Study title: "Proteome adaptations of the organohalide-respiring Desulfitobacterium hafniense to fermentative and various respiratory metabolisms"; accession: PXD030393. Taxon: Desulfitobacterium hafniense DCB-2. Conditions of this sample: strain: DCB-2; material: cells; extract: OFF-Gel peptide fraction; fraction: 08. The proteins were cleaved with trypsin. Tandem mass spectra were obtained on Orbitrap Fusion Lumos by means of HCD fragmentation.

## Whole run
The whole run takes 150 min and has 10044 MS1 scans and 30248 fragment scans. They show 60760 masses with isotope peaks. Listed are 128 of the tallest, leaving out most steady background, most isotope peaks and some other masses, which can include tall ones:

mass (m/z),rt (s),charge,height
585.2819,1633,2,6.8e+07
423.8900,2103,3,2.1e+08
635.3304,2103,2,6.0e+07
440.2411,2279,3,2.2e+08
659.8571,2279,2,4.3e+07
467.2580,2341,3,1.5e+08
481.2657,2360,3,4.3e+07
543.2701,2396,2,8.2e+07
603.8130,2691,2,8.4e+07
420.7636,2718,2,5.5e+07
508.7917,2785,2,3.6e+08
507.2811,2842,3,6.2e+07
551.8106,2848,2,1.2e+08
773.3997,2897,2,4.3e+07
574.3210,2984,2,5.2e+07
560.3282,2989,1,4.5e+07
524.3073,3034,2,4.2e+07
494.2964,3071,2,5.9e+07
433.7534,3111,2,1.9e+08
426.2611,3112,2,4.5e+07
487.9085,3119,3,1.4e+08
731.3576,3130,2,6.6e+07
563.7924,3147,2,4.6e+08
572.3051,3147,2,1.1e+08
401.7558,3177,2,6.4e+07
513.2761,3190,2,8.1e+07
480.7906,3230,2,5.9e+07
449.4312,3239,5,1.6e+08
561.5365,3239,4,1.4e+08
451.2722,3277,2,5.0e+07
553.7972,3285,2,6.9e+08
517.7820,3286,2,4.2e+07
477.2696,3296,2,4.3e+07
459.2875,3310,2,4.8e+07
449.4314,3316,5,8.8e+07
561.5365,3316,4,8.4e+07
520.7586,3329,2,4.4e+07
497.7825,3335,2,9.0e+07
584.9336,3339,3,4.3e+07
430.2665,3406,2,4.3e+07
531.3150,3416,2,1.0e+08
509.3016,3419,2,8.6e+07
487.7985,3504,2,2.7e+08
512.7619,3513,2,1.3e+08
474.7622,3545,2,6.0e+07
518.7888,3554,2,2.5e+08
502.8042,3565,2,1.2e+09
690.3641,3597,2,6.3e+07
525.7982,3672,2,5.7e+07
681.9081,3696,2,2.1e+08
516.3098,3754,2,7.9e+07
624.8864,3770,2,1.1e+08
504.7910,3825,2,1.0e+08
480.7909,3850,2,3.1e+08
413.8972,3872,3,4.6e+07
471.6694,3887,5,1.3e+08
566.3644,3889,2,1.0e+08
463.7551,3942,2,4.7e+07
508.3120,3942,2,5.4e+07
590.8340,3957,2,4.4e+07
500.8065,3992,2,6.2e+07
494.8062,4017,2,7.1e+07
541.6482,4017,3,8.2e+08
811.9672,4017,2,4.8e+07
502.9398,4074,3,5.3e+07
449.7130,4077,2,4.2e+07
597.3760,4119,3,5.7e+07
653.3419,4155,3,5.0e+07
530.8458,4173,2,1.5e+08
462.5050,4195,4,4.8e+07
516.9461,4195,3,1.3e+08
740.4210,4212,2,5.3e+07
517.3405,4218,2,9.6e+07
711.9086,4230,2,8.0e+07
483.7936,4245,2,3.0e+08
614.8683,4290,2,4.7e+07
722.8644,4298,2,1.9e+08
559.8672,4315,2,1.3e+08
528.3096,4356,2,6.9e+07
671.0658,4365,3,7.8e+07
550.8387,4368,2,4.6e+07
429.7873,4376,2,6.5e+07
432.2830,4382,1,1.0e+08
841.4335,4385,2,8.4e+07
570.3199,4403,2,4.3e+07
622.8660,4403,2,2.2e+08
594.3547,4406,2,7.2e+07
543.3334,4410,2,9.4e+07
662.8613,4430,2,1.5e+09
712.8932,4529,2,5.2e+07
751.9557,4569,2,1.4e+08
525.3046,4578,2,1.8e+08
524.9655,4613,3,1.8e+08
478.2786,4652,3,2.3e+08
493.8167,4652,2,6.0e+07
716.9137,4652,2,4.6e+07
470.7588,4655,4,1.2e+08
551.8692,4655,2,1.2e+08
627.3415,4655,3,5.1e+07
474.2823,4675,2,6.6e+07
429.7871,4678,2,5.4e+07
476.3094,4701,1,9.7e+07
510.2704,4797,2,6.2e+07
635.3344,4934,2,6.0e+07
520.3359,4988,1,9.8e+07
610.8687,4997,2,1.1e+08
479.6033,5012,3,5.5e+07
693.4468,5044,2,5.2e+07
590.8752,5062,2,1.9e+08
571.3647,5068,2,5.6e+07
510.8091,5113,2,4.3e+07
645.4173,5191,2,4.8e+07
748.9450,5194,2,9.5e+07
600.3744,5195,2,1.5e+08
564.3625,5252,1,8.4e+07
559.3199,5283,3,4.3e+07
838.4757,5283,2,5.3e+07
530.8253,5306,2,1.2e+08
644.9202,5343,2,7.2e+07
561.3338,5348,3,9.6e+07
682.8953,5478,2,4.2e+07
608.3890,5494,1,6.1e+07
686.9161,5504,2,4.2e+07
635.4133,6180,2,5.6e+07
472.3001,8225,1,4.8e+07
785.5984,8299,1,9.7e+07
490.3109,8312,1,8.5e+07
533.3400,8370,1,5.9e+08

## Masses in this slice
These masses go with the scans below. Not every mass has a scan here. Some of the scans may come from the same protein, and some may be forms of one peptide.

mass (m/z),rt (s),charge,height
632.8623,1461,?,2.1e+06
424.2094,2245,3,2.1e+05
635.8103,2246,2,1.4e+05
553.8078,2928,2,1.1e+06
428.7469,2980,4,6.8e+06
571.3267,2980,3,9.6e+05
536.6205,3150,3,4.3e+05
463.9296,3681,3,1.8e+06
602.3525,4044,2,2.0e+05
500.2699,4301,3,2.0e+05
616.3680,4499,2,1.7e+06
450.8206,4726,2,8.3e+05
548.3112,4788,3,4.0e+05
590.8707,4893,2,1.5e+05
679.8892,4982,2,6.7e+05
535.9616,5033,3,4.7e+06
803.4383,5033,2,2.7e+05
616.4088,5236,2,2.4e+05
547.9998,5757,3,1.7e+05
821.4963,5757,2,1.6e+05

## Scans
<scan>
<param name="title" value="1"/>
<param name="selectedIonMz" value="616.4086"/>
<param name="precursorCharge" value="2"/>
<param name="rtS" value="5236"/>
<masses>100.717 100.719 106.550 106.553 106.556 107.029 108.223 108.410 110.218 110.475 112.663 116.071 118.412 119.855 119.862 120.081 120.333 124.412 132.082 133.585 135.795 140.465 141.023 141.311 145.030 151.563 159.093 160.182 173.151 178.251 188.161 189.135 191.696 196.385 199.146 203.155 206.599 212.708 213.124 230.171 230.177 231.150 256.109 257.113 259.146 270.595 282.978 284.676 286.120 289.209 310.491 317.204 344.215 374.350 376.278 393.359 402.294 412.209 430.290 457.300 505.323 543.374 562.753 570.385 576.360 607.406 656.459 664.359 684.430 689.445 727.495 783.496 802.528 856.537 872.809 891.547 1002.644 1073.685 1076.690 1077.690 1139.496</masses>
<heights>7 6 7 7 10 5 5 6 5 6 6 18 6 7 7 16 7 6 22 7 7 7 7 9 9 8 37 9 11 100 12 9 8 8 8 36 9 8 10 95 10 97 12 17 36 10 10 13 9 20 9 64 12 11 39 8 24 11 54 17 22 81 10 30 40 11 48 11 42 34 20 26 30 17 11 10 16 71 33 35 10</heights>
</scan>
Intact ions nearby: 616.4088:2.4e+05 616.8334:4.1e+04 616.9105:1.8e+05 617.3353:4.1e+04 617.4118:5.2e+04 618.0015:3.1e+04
Peak annotations: 376.278: y1, 505.323: y2, 576.360: y3, 689.445: y4, 802.528: y5, 317.204: b1, 430.290: b2, 543.374: b3, 656.459: b4, 727.495: b5, 856.537: b6, 289.209: a1, 402.294: a2, 607.406: precursor-H2O++, 230.171: whole tag
Match: (tmt)-SILLAEK(tmt) (prob. 90%)
Source protein: Guanylate kinase (gmk, Q24TX4)

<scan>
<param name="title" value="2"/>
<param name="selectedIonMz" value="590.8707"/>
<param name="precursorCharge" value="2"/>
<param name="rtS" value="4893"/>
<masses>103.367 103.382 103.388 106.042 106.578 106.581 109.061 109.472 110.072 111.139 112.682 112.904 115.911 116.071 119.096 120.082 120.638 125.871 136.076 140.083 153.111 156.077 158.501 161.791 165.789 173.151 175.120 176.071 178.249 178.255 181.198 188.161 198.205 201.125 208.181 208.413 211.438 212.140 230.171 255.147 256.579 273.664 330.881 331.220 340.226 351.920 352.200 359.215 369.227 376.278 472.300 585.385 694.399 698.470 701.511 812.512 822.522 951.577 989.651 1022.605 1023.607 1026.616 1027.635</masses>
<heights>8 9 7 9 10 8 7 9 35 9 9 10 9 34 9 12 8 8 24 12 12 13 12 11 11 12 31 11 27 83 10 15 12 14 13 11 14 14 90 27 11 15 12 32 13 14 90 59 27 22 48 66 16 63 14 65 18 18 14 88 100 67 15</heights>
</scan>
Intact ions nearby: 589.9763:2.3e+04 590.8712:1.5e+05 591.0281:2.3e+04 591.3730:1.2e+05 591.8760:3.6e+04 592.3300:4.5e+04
Peak annotations: 175.120: y1, 369.227: y3, 822.522: y7, 359.215: b1, 472.300: b2, 585.385: b3, 698.470: b4, 812.512: b5, 255.147: y2-NH3, 352.200: y3-NH3, 331.220: a1, 230.171: whole tag
Match: (tmt)-EIILNPPR (prob. 75%)
Source protein: Radical SAM domain protein (Dhaf_4724, B8FYW7), if the peptide is right

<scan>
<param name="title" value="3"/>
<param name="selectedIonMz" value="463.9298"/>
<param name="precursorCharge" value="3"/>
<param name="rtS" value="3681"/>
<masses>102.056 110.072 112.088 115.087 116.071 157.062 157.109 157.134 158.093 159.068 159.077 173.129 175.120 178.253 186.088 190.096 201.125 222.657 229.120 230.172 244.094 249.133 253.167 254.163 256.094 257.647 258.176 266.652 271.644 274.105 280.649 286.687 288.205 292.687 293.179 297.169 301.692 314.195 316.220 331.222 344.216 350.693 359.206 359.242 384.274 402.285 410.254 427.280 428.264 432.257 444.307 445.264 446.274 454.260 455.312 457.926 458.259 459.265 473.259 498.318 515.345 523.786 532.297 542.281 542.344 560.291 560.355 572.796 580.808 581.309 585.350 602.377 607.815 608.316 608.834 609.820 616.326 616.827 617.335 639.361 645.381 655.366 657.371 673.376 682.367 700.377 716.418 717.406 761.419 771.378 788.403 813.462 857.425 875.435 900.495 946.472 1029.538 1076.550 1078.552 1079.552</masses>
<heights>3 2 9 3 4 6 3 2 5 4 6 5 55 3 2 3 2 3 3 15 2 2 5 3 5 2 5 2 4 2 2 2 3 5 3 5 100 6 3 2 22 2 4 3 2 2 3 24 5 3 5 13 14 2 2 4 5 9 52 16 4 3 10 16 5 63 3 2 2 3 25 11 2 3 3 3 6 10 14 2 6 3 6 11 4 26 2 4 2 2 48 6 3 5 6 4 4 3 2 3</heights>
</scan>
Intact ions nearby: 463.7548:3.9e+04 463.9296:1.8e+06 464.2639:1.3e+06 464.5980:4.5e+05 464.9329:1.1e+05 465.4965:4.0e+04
Peak annotations: 175.120: y1, 331.222: y2, 444.307: y3, 222.657: y3++, 515.345: y4, 258.176: y4++, 602.377: y5, 301.692: y5++, 717.406: y6, 359.206: y6++, 459.265: y8++, 523.786: y9++, 344.216: b1, 473.259: b2, 560.291: b3, 673.376: b4, 788.403: b5, 875.435: b6, 946.472: b7, 157.109: y1-H2O, 158.093: y1-NH3, 314.195: y2-NH3, 427.280: y3-NH3, 498.318: y4-NH3, 585.350: y5-NH3, 292.687: y5-H2O++, 293.179: y5-NH3++, 700.377: y6-NH3, 350.693: y6-NH3++, 813.462: y7-NH3, 900.495: y8-NH3, 1029.538: y9-NH3, 542.281: b3-H2O, 655.366: b4-H2O, 771.378: b5-NH3, 857.425: b6-H2O, 316.220: a1, 445.264: a2, 532.297: a3, 645.381: a4, 457.926: precursor-H2O+++, 159.077: SA internal, 173.129: SL-CO internal, 201.125: SL internal, 229.120: LD internal, 256.094: DSA-H2O internal, 274.105: DSA internal, 428.264: SALR internal, 102.056: immonium E, 112.088: immonium R-NH3, 230.172: whole tag, 458.259: precursor-H2O+++ isotope
Match: (tmt)-NESLDSALRR (prob. 99%)
Source protein: Small ribosomal subunit protein bS21 (rpsU, B8FUM7)

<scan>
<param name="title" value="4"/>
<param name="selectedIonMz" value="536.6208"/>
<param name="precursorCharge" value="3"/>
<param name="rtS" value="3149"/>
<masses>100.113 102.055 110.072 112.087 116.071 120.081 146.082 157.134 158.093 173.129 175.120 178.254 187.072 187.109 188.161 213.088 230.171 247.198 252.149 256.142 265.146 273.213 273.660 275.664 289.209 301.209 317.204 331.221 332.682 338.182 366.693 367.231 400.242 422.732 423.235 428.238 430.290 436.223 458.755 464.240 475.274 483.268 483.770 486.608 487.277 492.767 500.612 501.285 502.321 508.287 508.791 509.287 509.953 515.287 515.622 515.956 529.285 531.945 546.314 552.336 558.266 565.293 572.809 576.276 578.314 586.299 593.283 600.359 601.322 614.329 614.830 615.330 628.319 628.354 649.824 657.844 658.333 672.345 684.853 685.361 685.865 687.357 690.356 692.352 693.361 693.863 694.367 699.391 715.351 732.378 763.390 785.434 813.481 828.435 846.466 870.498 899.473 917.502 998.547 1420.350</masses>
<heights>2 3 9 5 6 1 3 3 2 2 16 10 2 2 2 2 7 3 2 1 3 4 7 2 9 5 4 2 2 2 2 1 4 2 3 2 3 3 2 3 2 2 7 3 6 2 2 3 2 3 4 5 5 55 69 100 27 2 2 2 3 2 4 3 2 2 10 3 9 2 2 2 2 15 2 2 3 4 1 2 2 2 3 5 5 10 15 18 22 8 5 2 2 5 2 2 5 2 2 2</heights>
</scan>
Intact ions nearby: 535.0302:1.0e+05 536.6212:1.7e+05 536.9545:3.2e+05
Peak annotations: 175.120: y1, 331.221: y2, 546.314: y4, 273.660: y4++, 338.182: y5++, 732.378: y6, 366.693: y6++, 423.235: y7++, 458.755: y8++, 508.287: y9++, 572.809: y10++, 317.204: b1, 464.240: b2, 593.283: b3, 692.352: b4, 763.390: b5, 158.093: y1-NH3, 428.238: y3-NH3, 529.285: y4-NH3, 265.146: y4-NH3++, 658.333: y5-NH3, 715.351: y6-NH3, 828.435: y7-NH3, 899.473: y8-NH3, 998.547: y9-NH3, 400.242: b2-CH4SO, 628.354: b4-CH4SO, 699.391: b5-CH4SO, 289.209: a1, 565.293: a3, 515.287: precursor-CH4SO+++, 102.055: immonium E, 112.087: immonium R-NH3, 230.171: whole tag, 508.791: y9++ isotope, 515.622: precursor-CH4SO+++ isotope, 515.956: precursor-CH4SO+++ 2nd isotope
Match: (tmt)-SM(ox)EVAIGETNRR (prob. 99%)
Source protein: UvrABC system protein B (uvrB, B8FYX8)

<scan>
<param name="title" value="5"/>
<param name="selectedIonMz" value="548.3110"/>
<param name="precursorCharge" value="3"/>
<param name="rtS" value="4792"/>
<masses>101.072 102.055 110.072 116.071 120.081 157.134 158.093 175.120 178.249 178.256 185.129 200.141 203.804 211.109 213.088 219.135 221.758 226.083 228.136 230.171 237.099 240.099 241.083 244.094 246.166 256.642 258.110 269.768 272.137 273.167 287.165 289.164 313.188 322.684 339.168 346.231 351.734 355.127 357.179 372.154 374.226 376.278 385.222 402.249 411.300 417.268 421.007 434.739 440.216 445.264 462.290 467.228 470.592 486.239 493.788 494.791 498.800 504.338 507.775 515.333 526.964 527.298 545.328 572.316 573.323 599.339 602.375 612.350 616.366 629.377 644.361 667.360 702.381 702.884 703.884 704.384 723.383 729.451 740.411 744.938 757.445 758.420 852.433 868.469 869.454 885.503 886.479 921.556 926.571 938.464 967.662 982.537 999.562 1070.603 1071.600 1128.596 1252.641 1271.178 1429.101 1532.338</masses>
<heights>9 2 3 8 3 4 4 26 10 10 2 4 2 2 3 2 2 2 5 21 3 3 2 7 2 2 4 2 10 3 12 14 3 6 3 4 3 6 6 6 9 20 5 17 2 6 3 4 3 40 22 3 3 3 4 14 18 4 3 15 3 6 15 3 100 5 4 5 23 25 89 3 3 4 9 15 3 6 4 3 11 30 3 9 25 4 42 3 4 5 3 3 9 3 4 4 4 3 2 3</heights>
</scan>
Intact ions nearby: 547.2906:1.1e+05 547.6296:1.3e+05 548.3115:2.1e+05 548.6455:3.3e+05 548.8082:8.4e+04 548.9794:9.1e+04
Peak annotations: 175.120: y1, 289.164: y2, 402.249: y3, 515.333: y4, 629.377: y5, 758.420: y6, 886.479: y7, 999.562: y8, 1070.603: y9, 374.226: b2, 445.264: b3, 573.323: b4, 644.361: b5, 757.445: b6, 885.503: b7, 1128.596: b9, 158.093: y1-NH3, 272.137: y2-NH3, 385.222: y3-NH3, 612.350: y5-NH3, 869.454: y7-NH3, 434.739: y7-H2O++, 982.537: y8-NH3, 346.231: a2, 417.268: a3, 545.328: a4, 616.366: a5, 729.451: a6, 157.134: AL-CO internal, 185.129: AL internal, 200.141: NL-CO internal, 226.083: EN-H2O internal, 228.136: NL internal, 240.099: QE-H2O internal, 244.094: EN internal, 258.110: QE internal, 313.188: QAL internal, 339.168: ENL-H2O internal, 357.179: ENL internal, 372.154: QEN internal, 101.072: immonium Q, 102.055: immonium E, 230.171: whole tag
Match: (tmt)-GSAQALQENLLNR (prob. 99%)
Source protein: ABC transporter related (Dhaf_0275, B8G0S4)

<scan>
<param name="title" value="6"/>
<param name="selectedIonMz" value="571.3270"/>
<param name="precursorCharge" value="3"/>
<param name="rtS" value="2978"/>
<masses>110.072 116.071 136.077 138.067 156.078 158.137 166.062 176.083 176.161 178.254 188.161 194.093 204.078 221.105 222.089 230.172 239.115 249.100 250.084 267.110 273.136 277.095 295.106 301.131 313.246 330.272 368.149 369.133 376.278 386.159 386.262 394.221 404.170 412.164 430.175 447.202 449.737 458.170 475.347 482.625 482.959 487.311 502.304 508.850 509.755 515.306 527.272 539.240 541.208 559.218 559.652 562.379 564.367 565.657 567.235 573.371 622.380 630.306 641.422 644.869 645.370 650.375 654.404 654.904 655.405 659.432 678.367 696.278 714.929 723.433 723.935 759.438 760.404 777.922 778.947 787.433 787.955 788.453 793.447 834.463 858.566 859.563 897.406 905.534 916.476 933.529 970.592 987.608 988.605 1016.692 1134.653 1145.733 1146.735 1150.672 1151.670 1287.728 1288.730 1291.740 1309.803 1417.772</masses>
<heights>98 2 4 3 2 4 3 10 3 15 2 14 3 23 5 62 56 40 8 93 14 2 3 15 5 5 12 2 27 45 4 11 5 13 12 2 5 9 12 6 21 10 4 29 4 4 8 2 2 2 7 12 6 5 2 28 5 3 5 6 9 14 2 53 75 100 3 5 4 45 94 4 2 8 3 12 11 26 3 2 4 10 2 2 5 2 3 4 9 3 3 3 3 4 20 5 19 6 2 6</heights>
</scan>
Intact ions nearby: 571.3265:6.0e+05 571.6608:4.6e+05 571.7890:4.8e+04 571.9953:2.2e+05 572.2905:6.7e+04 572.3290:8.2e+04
Peak annotations: 376.278: y1, 475.347: y2, 562.379: y3, 659.432: y4, 1016.692: y5, 508.850: y5++, 1145.733: y6, 573.371: y6++, 654.904: y7++, 723.433: y8++, 482.625: y8+++, 787.955: y9++, 267.110: b2, 404.170: b3, 567.235: b4, 696.278: b5, 527.272: b6++, 641.422: y4-H2O, 564.367: y6-H2O++, 778.947: y9-H2O++, 249.100: b2-H2O, 386.159: b3-H2O, 239.115: a2, 539.240: a4, 273.136: HY-CO internal, 301.131: HY internal, 412.164: EHY-H2O internal, 430.175: EHY internal, 487.311: EK(tmt) internal, 559.218: EHYE internal, 650.375: YEK(tmt) internal, 787.433: HYEK(tmt) internal, 110.072: immonium H, 136.077: immonium Y, 230.172: whole tag, 655.405: y7++ isotope, 1146.735: y6 isotope
Match: HEHYEK(tmt)PSVK(tmt) (prob. 99%)
Source protein: Small ribosomal subunit protein bS21 (rpsU, B8FUM7)

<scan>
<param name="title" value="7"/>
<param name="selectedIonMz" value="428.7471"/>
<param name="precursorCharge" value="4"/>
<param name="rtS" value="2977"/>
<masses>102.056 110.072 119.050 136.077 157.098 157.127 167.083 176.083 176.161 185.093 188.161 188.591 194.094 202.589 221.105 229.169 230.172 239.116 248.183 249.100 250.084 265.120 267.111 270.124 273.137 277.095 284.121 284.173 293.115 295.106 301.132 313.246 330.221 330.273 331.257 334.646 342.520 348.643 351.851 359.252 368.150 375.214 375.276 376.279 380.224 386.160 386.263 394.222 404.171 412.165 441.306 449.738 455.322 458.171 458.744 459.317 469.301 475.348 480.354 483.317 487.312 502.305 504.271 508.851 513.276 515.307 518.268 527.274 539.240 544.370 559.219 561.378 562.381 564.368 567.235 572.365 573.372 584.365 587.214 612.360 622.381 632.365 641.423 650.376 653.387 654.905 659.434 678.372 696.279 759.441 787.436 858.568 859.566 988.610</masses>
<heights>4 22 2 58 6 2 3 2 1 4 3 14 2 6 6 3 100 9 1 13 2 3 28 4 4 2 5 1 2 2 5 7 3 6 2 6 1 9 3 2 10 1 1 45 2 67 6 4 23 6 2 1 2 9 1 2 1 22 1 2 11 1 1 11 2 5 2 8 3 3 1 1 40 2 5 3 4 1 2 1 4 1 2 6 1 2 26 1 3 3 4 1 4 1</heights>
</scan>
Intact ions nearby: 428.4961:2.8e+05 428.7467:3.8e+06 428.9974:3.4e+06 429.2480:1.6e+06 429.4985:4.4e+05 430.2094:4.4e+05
The same neutral mass as scan 6, in a different charge state and at about the same time. Shared peaks include scan 6's b6++, y1, y2, y3, y4, y5++, y6++ and y7++.
Peak annotations: 376.279: y1, 475.348: y2, 562.381: y3, 659.434: y4, 330.221: y4++, 508.851: y5++, 573.372: y6++, 654.905: y7++, 267.111: b2, 404.171: b3, 202.589: b3++, 567.235: b4, 284.121: b4++, 696.279: b5, 348.643: b5++, 527.274: b6++, 351.851: b6+++, 359.252: y1-NH3, 544.370: y3-H2O, 641.423: y4-H2O, 564.368: y6-H2O++, 249.100: b2-H2O, 386.160: b3-H2O, 518.268: b6-H2O++, 239.116: a2, 539.240: a4, 157.098: PS-CO internal, 167.083: PS-H2O internal, 185.093: PS internal, 265.120: YE-CO internal, 273.137: HY-CO internal, 293.115: YE internal, 301.132: HY internal, 455.322: K(tmt)P internal, 459.317: EK(tmt)-CO internal, 469.301: EK(tmt)-H2O internal, 487.312: EK(tmt) internal, 559.219: EHYE internal, 584.365: EK(tmt)P internal, 632.365: YEK(tmt)-H2O internal, 650.376: YEK(tmt) internal, 787.436: HYEK(tmt) internal, 102.056: immonium E, 110.072: immonium H, 136.077: immonium Y, 230.172: whole tag
Match: HEHYEK(tmt)PSVK(tmt) (prob. 99%)
Source protein: Small ribosomal subunit protein bS21 (rpsU, B8FUM7)

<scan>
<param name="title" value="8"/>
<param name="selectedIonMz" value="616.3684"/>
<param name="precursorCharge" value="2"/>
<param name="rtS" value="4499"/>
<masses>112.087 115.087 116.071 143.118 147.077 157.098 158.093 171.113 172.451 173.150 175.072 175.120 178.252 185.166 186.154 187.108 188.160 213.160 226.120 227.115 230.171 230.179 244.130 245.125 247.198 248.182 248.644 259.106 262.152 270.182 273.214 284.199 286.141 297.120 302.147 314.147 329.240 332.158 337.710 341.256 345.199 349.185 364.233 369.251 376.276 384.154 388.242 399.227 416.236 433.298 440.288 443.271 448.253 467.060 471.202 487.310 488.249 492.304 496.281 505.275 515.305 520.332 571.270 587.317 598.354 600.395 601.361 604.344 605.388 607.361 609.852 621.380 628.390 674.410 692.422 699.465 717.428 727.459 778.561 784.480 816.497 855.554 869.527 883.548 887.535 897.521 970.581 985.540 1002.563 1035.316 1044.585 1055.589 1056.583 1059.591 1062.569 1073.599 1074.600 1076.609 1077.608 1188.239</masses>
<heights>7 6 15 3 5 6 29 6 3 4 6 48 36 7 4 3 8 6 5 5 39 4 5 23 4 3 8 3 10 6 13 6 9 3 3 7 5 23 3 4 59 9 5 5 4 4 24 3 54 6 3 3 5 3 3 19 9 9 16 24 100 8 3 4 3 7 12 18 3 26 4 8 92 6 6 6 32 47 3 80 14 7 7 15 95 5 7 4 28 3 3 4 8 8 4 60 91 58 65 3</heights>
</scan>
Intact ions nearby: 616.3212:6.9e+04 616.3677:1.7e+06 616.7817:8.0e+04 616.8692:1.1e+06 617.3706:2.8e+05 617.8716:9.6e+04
Peak annotations: 175.120: y1, 262.152: y2, 349.185: y3, 448.253: y4, 505.275: y5, 604.344: y6, 717.428: y7, 816.497: y8, 887.535: y9, 345.199: b1, 416.236: b2, 515.305: b3, 628.390: b4, 727.459: b5, 784.480: b6, 883.548: b7, 970.581: b8, 158.093: y1-NH3, 245.125: y2-NH3, 332.158: y3-NH3, 488.249: y5-NH3, 587.317: y6-NH3, 869.527: y9-H2O, 388.242: a2, 487.310: a3, 600.395: a4, 699.465: a5, 855.554: a7, 607.361: precursor-H2O++, 143.118: AV-CO internal, 147.077: SS-CO internal, 157.098: VG internal, 171.113: AV internal, 175.072: SS internal, 185.166: VL-CO internal, 187.108: VS internal, 213.160: VL internal, 226.120: GVS-H2O internal, 244.130: GVS internal, 270.182: LVG internal, 284.199: AVL internal, 369.251: VLVG internal, 112.087: immonium R-NH3, 230.171: whole tag
Match: (tmt)-DAVLVGVSSR (prob. 99%)
Source protein: Transcriptional regulator MraZ (mraZ, B8FT65)

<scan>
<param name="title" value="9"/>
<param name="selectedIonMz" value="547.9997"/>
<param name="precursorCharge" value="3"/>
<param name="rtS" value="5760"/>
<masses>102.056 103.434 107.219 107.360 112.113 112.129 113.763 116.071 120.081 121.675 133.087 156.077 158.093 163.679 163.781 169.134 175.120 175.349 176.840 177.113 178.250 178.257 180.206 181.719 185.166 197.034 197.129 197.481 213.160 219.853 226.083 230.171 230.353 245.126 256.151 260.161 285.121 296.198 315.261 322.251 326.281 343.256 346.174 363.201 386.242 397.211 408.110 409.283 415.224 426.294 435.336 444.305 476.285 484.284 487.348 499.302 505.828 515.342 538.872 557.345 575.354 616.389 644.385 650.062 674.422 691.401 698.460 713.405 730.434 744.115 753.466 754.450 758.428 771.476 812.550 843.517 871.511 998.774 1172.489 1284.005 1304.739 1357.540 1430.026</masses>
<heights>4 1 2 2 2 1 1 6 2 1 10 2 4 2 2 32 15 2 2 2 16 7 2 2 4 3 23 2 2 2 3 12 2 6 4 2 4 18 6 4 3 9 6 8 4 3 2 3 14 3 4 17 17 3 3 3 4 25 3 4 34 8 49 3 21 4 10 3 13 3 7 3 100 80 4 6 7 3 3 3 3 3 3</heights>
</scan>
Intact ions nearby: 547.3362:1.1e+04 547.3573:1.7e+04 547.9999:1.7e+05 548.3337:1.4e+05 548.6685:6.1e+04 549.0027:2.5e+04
Peak annotations: 175.120: y1, 363.201: y3, 476.285: y4, 575.354: y5, 674.422: y6, 771.476: y7, 386.242: y7++, 343.256: b1, 444.305: b2, 515.342: b3, 644.385: b4, 758.428: b5, 871.511: b6, 158.093: y1-NH3, 245.126: y2-NH3, 346.174: y3-NH3, 557.345: y5-H2O, 753.466: y7-H2O, 754.450: y7-NH3, 426.294: b2-H2O, 315.261: a1, 487.348: a3, 616.389: a4, 730.434: a5, 843.517: a6, 169.134: PV-CO internal, 185.166: VI-CO internal, 197.129: PV internal, 213.160: VI internal, 296.198: PVV internal, 409.283: IPVV internal, 102.056: immonium E, 230.171: whole tag
Match: (tmt)-ITAENIPVVITSR (prob. 99%)
Source protein: asparaginase (Dhaf_3068, B8G030)

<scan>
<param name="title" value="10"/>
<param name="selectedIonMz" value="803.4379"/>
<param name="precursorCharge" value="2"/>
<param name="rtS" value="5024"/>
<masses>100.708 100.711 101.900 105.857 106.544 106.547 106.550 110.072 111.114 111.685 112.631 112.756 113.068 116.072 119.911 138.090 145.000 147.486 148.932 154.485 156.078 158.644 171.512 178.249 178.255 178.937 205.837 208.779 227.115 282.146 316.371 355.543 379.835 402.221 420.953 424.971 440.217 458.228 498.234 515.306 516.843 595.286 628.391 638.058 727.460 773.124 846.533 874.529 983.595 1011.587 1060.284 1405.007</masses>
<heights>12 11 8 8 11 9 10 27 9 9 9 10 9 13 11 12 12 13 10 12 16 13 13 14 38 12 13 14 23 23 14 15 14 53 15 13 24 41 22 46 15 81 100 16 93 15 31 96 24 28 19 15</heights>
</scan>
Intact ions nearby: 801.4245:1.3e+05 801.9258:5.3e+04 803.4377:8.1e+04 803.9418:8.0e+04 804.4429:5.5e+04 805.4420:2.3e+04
Peak annotations: 156.078: y1, 227.115: y2, 498.234: y5, 595.286: y6, 402.221: b2, 515.306: b3, 628.391: b4, 727.460: b5, 874.529: b6, 1011.587: b7, 846.533: a6, 983.595: a7, 282.146: PPS internal, 440.217: PPSSA internal, 110.072: immonium H
Match: (tmt)-GDIIVFHPPSSAH (prob. 99%)
Source protein: Signal peptidase I (Dhaf_2722, B8FWD6)

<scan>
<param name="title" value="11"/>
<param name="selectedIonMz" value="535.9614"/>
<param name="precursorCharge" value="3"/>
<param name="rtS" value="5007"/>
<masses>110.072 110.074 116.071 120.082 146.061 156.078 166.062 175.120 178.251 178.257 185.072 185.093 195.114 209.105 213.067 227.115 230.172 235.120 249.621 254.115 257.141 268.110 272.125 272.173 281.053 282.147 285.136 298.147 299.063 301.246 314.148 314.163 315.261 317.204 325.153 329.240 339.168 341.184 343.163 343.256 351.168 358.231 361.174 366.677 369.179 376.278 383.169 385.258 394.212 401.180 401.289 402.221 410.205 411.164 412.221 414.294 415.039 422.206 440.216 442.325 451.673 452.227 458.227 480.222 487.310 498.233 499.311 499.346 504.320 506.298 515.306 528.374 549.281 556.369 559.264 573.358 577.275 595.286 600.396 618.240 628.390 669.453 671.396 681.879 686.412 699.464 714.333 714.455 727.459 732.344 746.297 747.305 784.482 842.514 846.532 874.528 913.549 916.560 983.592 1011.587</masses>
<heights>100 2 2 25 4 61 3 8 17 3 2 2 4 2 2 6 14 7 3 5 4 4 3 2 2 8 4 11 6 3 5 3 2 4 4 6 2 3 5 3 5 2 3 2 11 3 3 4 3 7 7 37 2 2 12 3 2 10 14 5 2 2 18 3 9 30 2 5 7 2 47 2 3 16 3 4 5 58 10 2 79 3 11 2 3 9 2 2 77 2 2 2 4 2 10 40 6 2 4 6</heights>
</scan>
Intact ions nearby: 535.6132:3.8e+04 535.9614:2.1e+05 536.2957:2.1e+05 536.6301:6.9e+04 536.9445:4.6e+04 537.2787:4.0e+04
The same neutral mass as scan 10, at another charge and at about the same time. Shared peaks include that scan's b4, b5, b6, b7, y1, y2, y5 and y6.
Peak annotations: 156.078: y1, 227.115: y2, 314.148: y3, 401.180: y4, 498.233: y5, 249.621: y5++, 595.286: y6, 298.147: y6++, 732.344: y7, 366.677: y7++, 440.216: y8++, 402.221: b2, 515.306: b3, 628.390: b4, 727.459: b5, 874.528: b6, 1011.587: b7, 506.298: b7++, 209.105: y2-H2O, 383.169: y4-H2O, 480.222: y5-H2O, 577.275: y6-H2O, 714.333: y7-H2O, 487.310: a3, 600.396: a4, 699.464: a5, 846.532: a6, 983.592: a7, 185.093: PS internal, 195.114: PP internal, 235.120: HP internal, 254.115: PSS-H2O internal, 257.141: FH-CO internal, 272.125: PSS internal, 282.147: PPS internal, 285.136: FH internal, 343.163: PSSA internal, 369.179: PPSS internal, 110.072: immonium H, 120.082: immonium F, 230.172: whole tag
Match: (tmt)-GDIIVFHPPSSAH (prob. 99%)
Source protein: Signal peptidase I (Dhaf_2722, B8FWD6)

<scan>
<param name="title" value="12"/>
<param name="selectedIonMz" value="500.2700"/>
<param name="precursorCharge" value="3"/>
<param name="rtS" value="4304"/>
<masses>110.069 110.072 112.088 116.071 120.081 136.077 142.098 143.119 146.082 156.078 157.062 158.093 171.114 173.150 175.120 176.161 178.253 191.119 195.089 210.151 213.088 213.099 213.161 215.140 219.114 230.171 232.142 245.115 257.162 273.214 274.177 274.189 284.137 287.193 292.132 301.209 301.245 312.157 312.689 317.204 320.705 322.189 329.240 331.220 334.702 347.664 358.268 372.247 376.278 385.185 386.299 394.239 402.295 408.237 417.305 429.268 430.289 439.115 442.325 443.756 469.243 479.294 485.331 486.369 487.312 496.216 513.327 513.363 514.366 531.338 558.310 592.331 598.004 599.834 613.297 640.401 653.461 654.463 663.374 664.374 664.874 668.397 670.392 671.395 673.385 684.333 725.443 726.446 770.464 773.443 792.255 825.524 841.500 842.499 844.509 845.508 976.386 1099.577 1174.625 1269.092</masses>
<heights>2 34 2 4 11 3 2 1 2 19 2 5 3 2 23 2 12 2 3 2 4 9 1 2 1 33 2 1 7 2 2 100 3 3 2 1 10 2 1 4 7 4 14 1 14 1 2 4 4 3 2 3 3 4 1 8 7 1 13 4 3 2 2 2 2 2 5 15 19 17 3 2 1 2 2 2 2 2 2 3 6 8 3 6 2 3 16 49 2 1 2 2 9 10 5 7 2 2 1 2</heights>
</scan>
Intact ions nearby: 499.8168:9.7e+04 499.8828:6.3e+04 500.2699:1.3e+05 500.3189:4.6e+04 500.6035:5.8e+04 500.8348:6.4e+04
Peak annotations: 156.078: y1, 213.099: y2, 284.137: y3, 385.185: y4, 613.297: y6, 684.333: y7, 317.204: b1, 430.289: b2, 531.338: b3, 668.397: b4, 334.702: b4++, 408.237: b5++, 443.756: b6++, 195.089: y2-H2O, 496.216: y5-H2O, 513.327: b3-H2O, 402.295: a2, 640.401: a4, 110.072: immonium H, 120.081: immonium F, 230.171: whole tag
Match: (tmt)-SITHFAVETAGH (prob. 99%)
Source protein: Bacterial Pleckstrin homology domain-containing protein (Dhaf_2968, B8FYR8)

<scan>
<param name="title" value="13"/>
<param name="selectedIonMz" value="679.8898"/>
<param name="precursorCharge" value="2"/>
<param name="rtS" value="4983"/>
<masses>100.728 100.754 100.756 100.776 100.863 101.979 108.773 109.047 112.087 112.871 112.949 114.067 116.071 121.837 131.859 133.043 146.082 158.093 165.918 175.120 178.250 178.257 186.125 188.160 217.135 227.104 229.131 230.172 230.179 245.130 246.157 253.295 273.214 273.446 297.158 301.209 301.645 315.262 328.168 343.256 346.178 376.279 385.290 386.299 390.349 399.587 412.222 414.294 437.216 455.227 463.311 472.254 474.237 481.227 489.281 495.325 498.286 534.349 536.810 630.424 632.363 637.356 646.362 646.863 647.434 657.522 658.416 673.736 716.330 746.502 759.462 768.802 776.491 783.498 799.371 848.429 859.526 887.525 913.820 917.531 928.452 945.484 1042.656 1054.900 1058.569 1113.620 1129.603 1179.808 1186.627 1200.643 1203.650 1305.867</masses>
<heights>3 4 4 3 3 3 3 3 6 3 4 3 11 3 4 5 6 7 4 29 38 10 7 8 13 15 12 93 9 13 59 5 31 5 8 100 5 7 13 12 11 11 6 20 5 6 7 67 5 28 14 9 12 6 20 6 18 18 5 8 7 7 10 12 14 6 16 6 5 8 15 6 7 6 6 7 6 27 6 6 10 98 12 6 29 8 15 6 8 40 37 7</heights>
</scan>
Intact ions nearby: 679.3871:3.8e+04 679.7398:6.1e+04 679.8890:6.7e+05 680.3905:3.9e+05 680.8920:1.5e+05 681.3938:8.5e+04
Peak annotations: 175.120: y1, 246.157: y2, 472.254: y4, 848.429: y7, 945.484: y8, 1058.569: y9, 301.209: b1, 414.294: b2, 658.416: b4, 759.462: b5, 887.525: b6, 1113.620: b8, 158.093: y1-NH3, 229.131: y2-NH3, 455.227: y4-NH3, 928.452: y8-NH3, 273.214: a1, 386.299: a2, 630.424: a4, 859.526: a6, 217.135: PF-CO internal, 227.104: PE internal, 245.130: PF internal, 328.168: PFT-H2O internal, 346.178: PFT internal, 474.237: PFTQ internal, 112.087: immonium R-NH3, 230.172: whole tag
Match: (tmt)-ALPFTQPEAR (prob. 99%)
Source protein: Transcriptional regulator MraZ (mraZ, B8FT65)

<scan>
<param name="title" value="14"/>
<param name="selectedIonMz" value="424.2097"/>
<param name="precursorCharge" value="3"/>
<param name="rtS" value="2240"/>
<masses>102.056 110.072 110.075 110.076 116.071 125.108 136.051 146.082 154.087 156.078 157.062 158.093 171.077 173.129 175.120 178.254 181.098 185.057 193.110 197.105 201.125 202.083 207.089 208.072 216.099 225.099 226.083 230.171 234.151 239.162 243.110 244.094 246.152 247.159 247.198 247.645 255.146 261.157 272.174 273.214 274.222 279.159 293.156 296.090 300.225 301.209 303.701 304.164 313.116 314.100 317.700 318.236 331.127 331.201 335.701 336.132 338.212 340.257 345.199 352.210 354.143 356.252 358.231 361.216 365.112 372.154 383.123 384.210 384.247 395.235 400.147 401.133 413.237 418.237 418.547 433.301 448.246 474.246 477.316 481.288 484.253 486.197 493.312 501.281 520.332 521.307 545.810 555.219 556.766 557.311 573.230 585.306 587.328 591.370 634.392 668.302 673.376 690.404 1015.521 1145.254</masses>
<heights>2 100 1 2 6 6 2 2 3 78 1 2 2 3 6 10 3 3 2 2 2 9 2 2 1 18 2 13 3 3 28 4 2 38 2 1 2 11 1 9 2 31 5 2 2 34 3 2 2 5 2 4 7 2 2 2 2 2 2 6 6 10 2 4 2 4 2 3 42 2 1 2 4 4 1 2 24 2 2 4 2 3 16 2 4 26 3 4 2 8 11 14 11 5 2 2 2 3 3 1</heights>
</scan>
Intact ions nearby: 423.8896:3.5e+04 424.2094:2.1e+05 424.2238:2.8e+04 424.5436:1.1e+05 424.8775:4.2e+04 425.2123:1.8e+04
Peak annotations: 156.078: y1, 243.110: y2, 372.154: y3, 486.197: y4, 573.230: y5, 301.209: b1, 448.246: b2, 585.306: b3, 293.156: b3++, 225.099: y2-H2O, 354.143: y3-H2O, 555.219: y5-H2O, 668.302: y6-H2O, 384.247: b2-CH4SO, 521.307: b3-CH4SO, 634.392: b4-CH4SO, 384.210: b5-H2O++, 273.214: a1, 557.311: a3, 173.129: LS-CO internal, 201.125: LS internal, 202.083: SN internal, 216.099: NE-CO internal, 226.083: NE-H2O internal, 244.094: NE internal, 313.116: SNE-H2O internal, 331.127: SNE internal, 102.056: immonium E, 110.072: immonium H, 230.171: whole tag
Match: (tmt)-AM(ox)HLSNESH (prob. 99%)
Source protein: Sigma54 specific transcriptional regulator, Fis family (Dhaf_3047, B8G009)

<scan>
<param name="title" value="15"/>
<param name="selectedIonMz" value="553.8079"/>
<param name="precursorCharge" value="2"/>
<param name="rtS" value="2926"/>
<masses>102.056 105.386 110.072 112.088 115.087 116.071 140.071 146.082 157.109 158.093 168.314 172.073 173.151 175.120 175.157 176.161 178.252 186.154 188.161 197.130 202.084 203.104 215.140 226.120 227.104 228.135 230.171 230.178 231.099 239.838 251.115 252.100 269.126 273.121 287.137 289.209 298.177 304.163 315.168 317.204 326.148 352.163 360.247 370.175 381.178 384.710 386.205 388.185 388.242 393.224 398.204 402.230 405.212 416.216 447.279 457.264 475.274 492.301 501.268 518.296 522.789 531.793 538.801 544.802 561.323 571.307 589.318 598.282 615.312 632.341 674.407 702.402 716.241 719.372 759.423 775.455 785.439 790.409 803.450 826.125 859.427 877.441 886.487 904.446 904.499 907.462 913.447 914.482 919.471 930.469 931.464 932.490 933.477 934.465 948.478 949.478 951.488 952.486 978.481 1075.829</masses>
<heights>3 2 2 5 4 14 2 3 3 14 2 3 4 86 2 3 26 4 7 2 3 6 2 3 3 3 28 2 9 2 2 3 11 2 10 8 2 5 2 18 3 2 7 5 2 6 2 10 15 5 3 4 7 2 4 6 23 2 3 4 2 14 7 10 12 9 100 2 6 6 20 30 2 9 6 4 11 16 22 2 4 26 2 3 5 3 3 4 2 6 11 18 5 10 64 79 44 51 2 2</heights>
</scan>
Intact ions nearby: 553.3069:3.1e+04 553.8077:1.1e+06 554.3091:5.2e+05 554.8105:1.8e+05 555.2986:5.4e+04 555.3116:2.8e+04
Peak annotations: 175.120: y1, 304.163: y2, 405.212: y3, 518.296: y4, 632.341: y5, 719.372: y6, 790.409: y7, 317.204: b1, 388.242: b2, 475.274: b3, 589.318: b4, 702.402: b5, 803.450: b6, 932.490: b7, 157.109: y1-H2O, 158.093: y1-NH3, 287.137: y2-NH3, 388.185: y3-NH3, 501.268: y4-NH3, 615.312: y5-NH3, 457.264: b3-H2O, 571.307: b4-H2O, 785.439: b6-H2O, 914.482: b7-H2O, 289.209: a1, 360.247: a2, 447.279: a3, 561.323: a4, 674.407: a5, 775.455: a6, 904.499: a7, 544.802: precursor-H2O++, 197.130: LT-H2O internal, 202.084: SN internal, 203.104: TE-CO internal, 215.140: LT internal, 228.135: NL internal, 231.099: TE internal, 273.121: ASN internal, 315.168: SNL internal, 386.205: ASNL internal, 416.216: SNLT internal, 102.056: immonium E, 112.088: immonium R-NH3, 230.171: whole tag
Match: (tmt)-SASNLTER (prob. 99%)
Source protein: Stage 0 sporulation protein A homolog (Dhaf_1230, B8G172)

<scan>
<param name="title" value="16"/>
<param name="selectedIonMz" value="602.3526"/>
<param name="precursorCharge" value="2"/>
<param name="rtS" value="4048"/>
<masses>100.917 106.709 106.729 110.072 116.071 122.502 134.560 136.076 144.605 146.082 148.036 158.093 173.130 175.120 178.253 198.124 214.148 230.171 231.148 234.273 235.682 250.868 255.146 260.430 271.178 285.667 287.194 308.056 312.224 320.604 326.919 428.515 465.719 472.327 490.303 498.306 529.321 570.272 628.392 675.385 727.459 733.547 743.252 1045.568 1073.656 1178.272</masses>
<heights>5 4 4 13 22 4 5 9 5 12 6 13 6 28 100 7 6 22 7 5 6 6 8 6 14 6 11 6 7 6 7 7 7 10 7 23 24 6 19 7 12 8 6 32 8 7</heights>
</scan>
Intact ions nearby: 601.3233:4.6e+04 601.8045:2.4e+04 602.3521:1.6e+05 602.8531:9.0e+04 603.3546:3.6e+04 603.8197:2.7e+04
Peak annotations: 175.120: y1, 675.385: y6, 287.194: b1, 529.321: b3, 628.392: b4, 727.459: b5, 158.093: y1-NH3, 230.171: whole tag
Match: (tmt)-GIEVVTNSR (prob. 70%)
Source protein: site-specific DNA-methyltransferase (adenine-specific) (Dhaf_2617, B8FVD4), if the peptide is right

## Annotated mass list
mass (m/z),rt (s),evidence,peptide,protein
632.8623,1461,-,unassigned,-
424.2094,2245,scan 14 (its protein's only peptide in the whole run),(tmt)-AM(ox)HLSNESH,"Sigma54 specific transcriptional regulator, Fis family (B8G009) (rests on one peptide)"
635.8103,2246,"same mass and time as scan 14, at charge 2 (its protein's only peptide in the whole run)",(tmt)-AM(ox)HLSNESH,"Sigma54 specific transcriptional regulator, Fis family (B8G009) (rests on one peptide)"
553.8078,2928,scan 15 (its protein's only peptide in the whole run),(tmt)-SASNLTER,Stage 0 sporulation protein A homolog (B8G172) (rests on one peptide)
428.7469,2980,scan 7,HEHYEK(tmt)PSVK(tmt),rpsU
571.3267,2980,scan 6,HEHYEK(tmt)PSVK(tmt),rpsU
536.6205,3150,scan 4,(tmt)-SM(ox)EVAIGETNRR,uvrB
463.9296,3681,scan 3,(tmt)-NESLDSALRR,rpsU
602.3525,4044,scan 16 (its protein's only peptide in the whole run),(tmt)-GIEVVTNSR (uncertain),"site-specific DNA-methyltransferase (adenine-specific) (B8FVD4), if the peptide is right (rests on one peptide)"
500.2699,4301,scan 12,(tmt)-SITHFAVETAGH,Bacterial Pleckstrin homology domain-containing protein (B8FYR8)
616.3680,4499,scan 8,(tmt)-DAVLVGVSSR,mraZ
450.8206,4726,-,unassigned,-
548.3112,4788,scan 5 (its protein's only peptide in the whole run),(tmt)-GSAQALQENLLNR,ABC transporter related (B8G0S4) (rests on one peptide)
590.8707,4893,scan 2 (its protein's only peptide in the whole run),(tmt)-EIILNPPR (uncertain),"Radical SAM domain protein (B8FYW7), if the peptide is right (rests on one peptide)"
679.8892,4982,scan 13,(tmt)-ALPFTQPEAR,mraZ
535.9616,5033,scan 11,(tmt)-GDIIVFHPPSSAH,Signal peptidase I (B8FWD6)
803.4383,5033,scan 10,(tmt)-GDIIVFHPPSSAH,Signal peptidase I (B8FWD6)
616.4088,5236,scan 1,(tmt)-SILLAEK(tmt),gmk
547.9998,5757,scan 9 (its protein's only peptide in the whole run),(tmt)-ITAENIPVVITSR,asparaginase (B8G030) (rests on one peptide)
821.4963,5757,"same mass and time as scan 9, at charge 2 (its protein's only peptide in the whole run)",(tmt)-ITAENIPVVITSR,asparaginase (B8G030) (rests on one peptide)

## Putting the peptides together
- Scans 3, 6 and 7: 2 peptides of Small ribosomal subunit protein bS21 (rpsU, B8FUM7). These scans cover residues 9-18 and 35-44 of its 58 residues.
- Scans 8 and 13: 2 peptides of Transcriptional regulator MraZ (mraZ, B8FT65). These scans cover residues 57-66 and 102-111 of its 143 residues.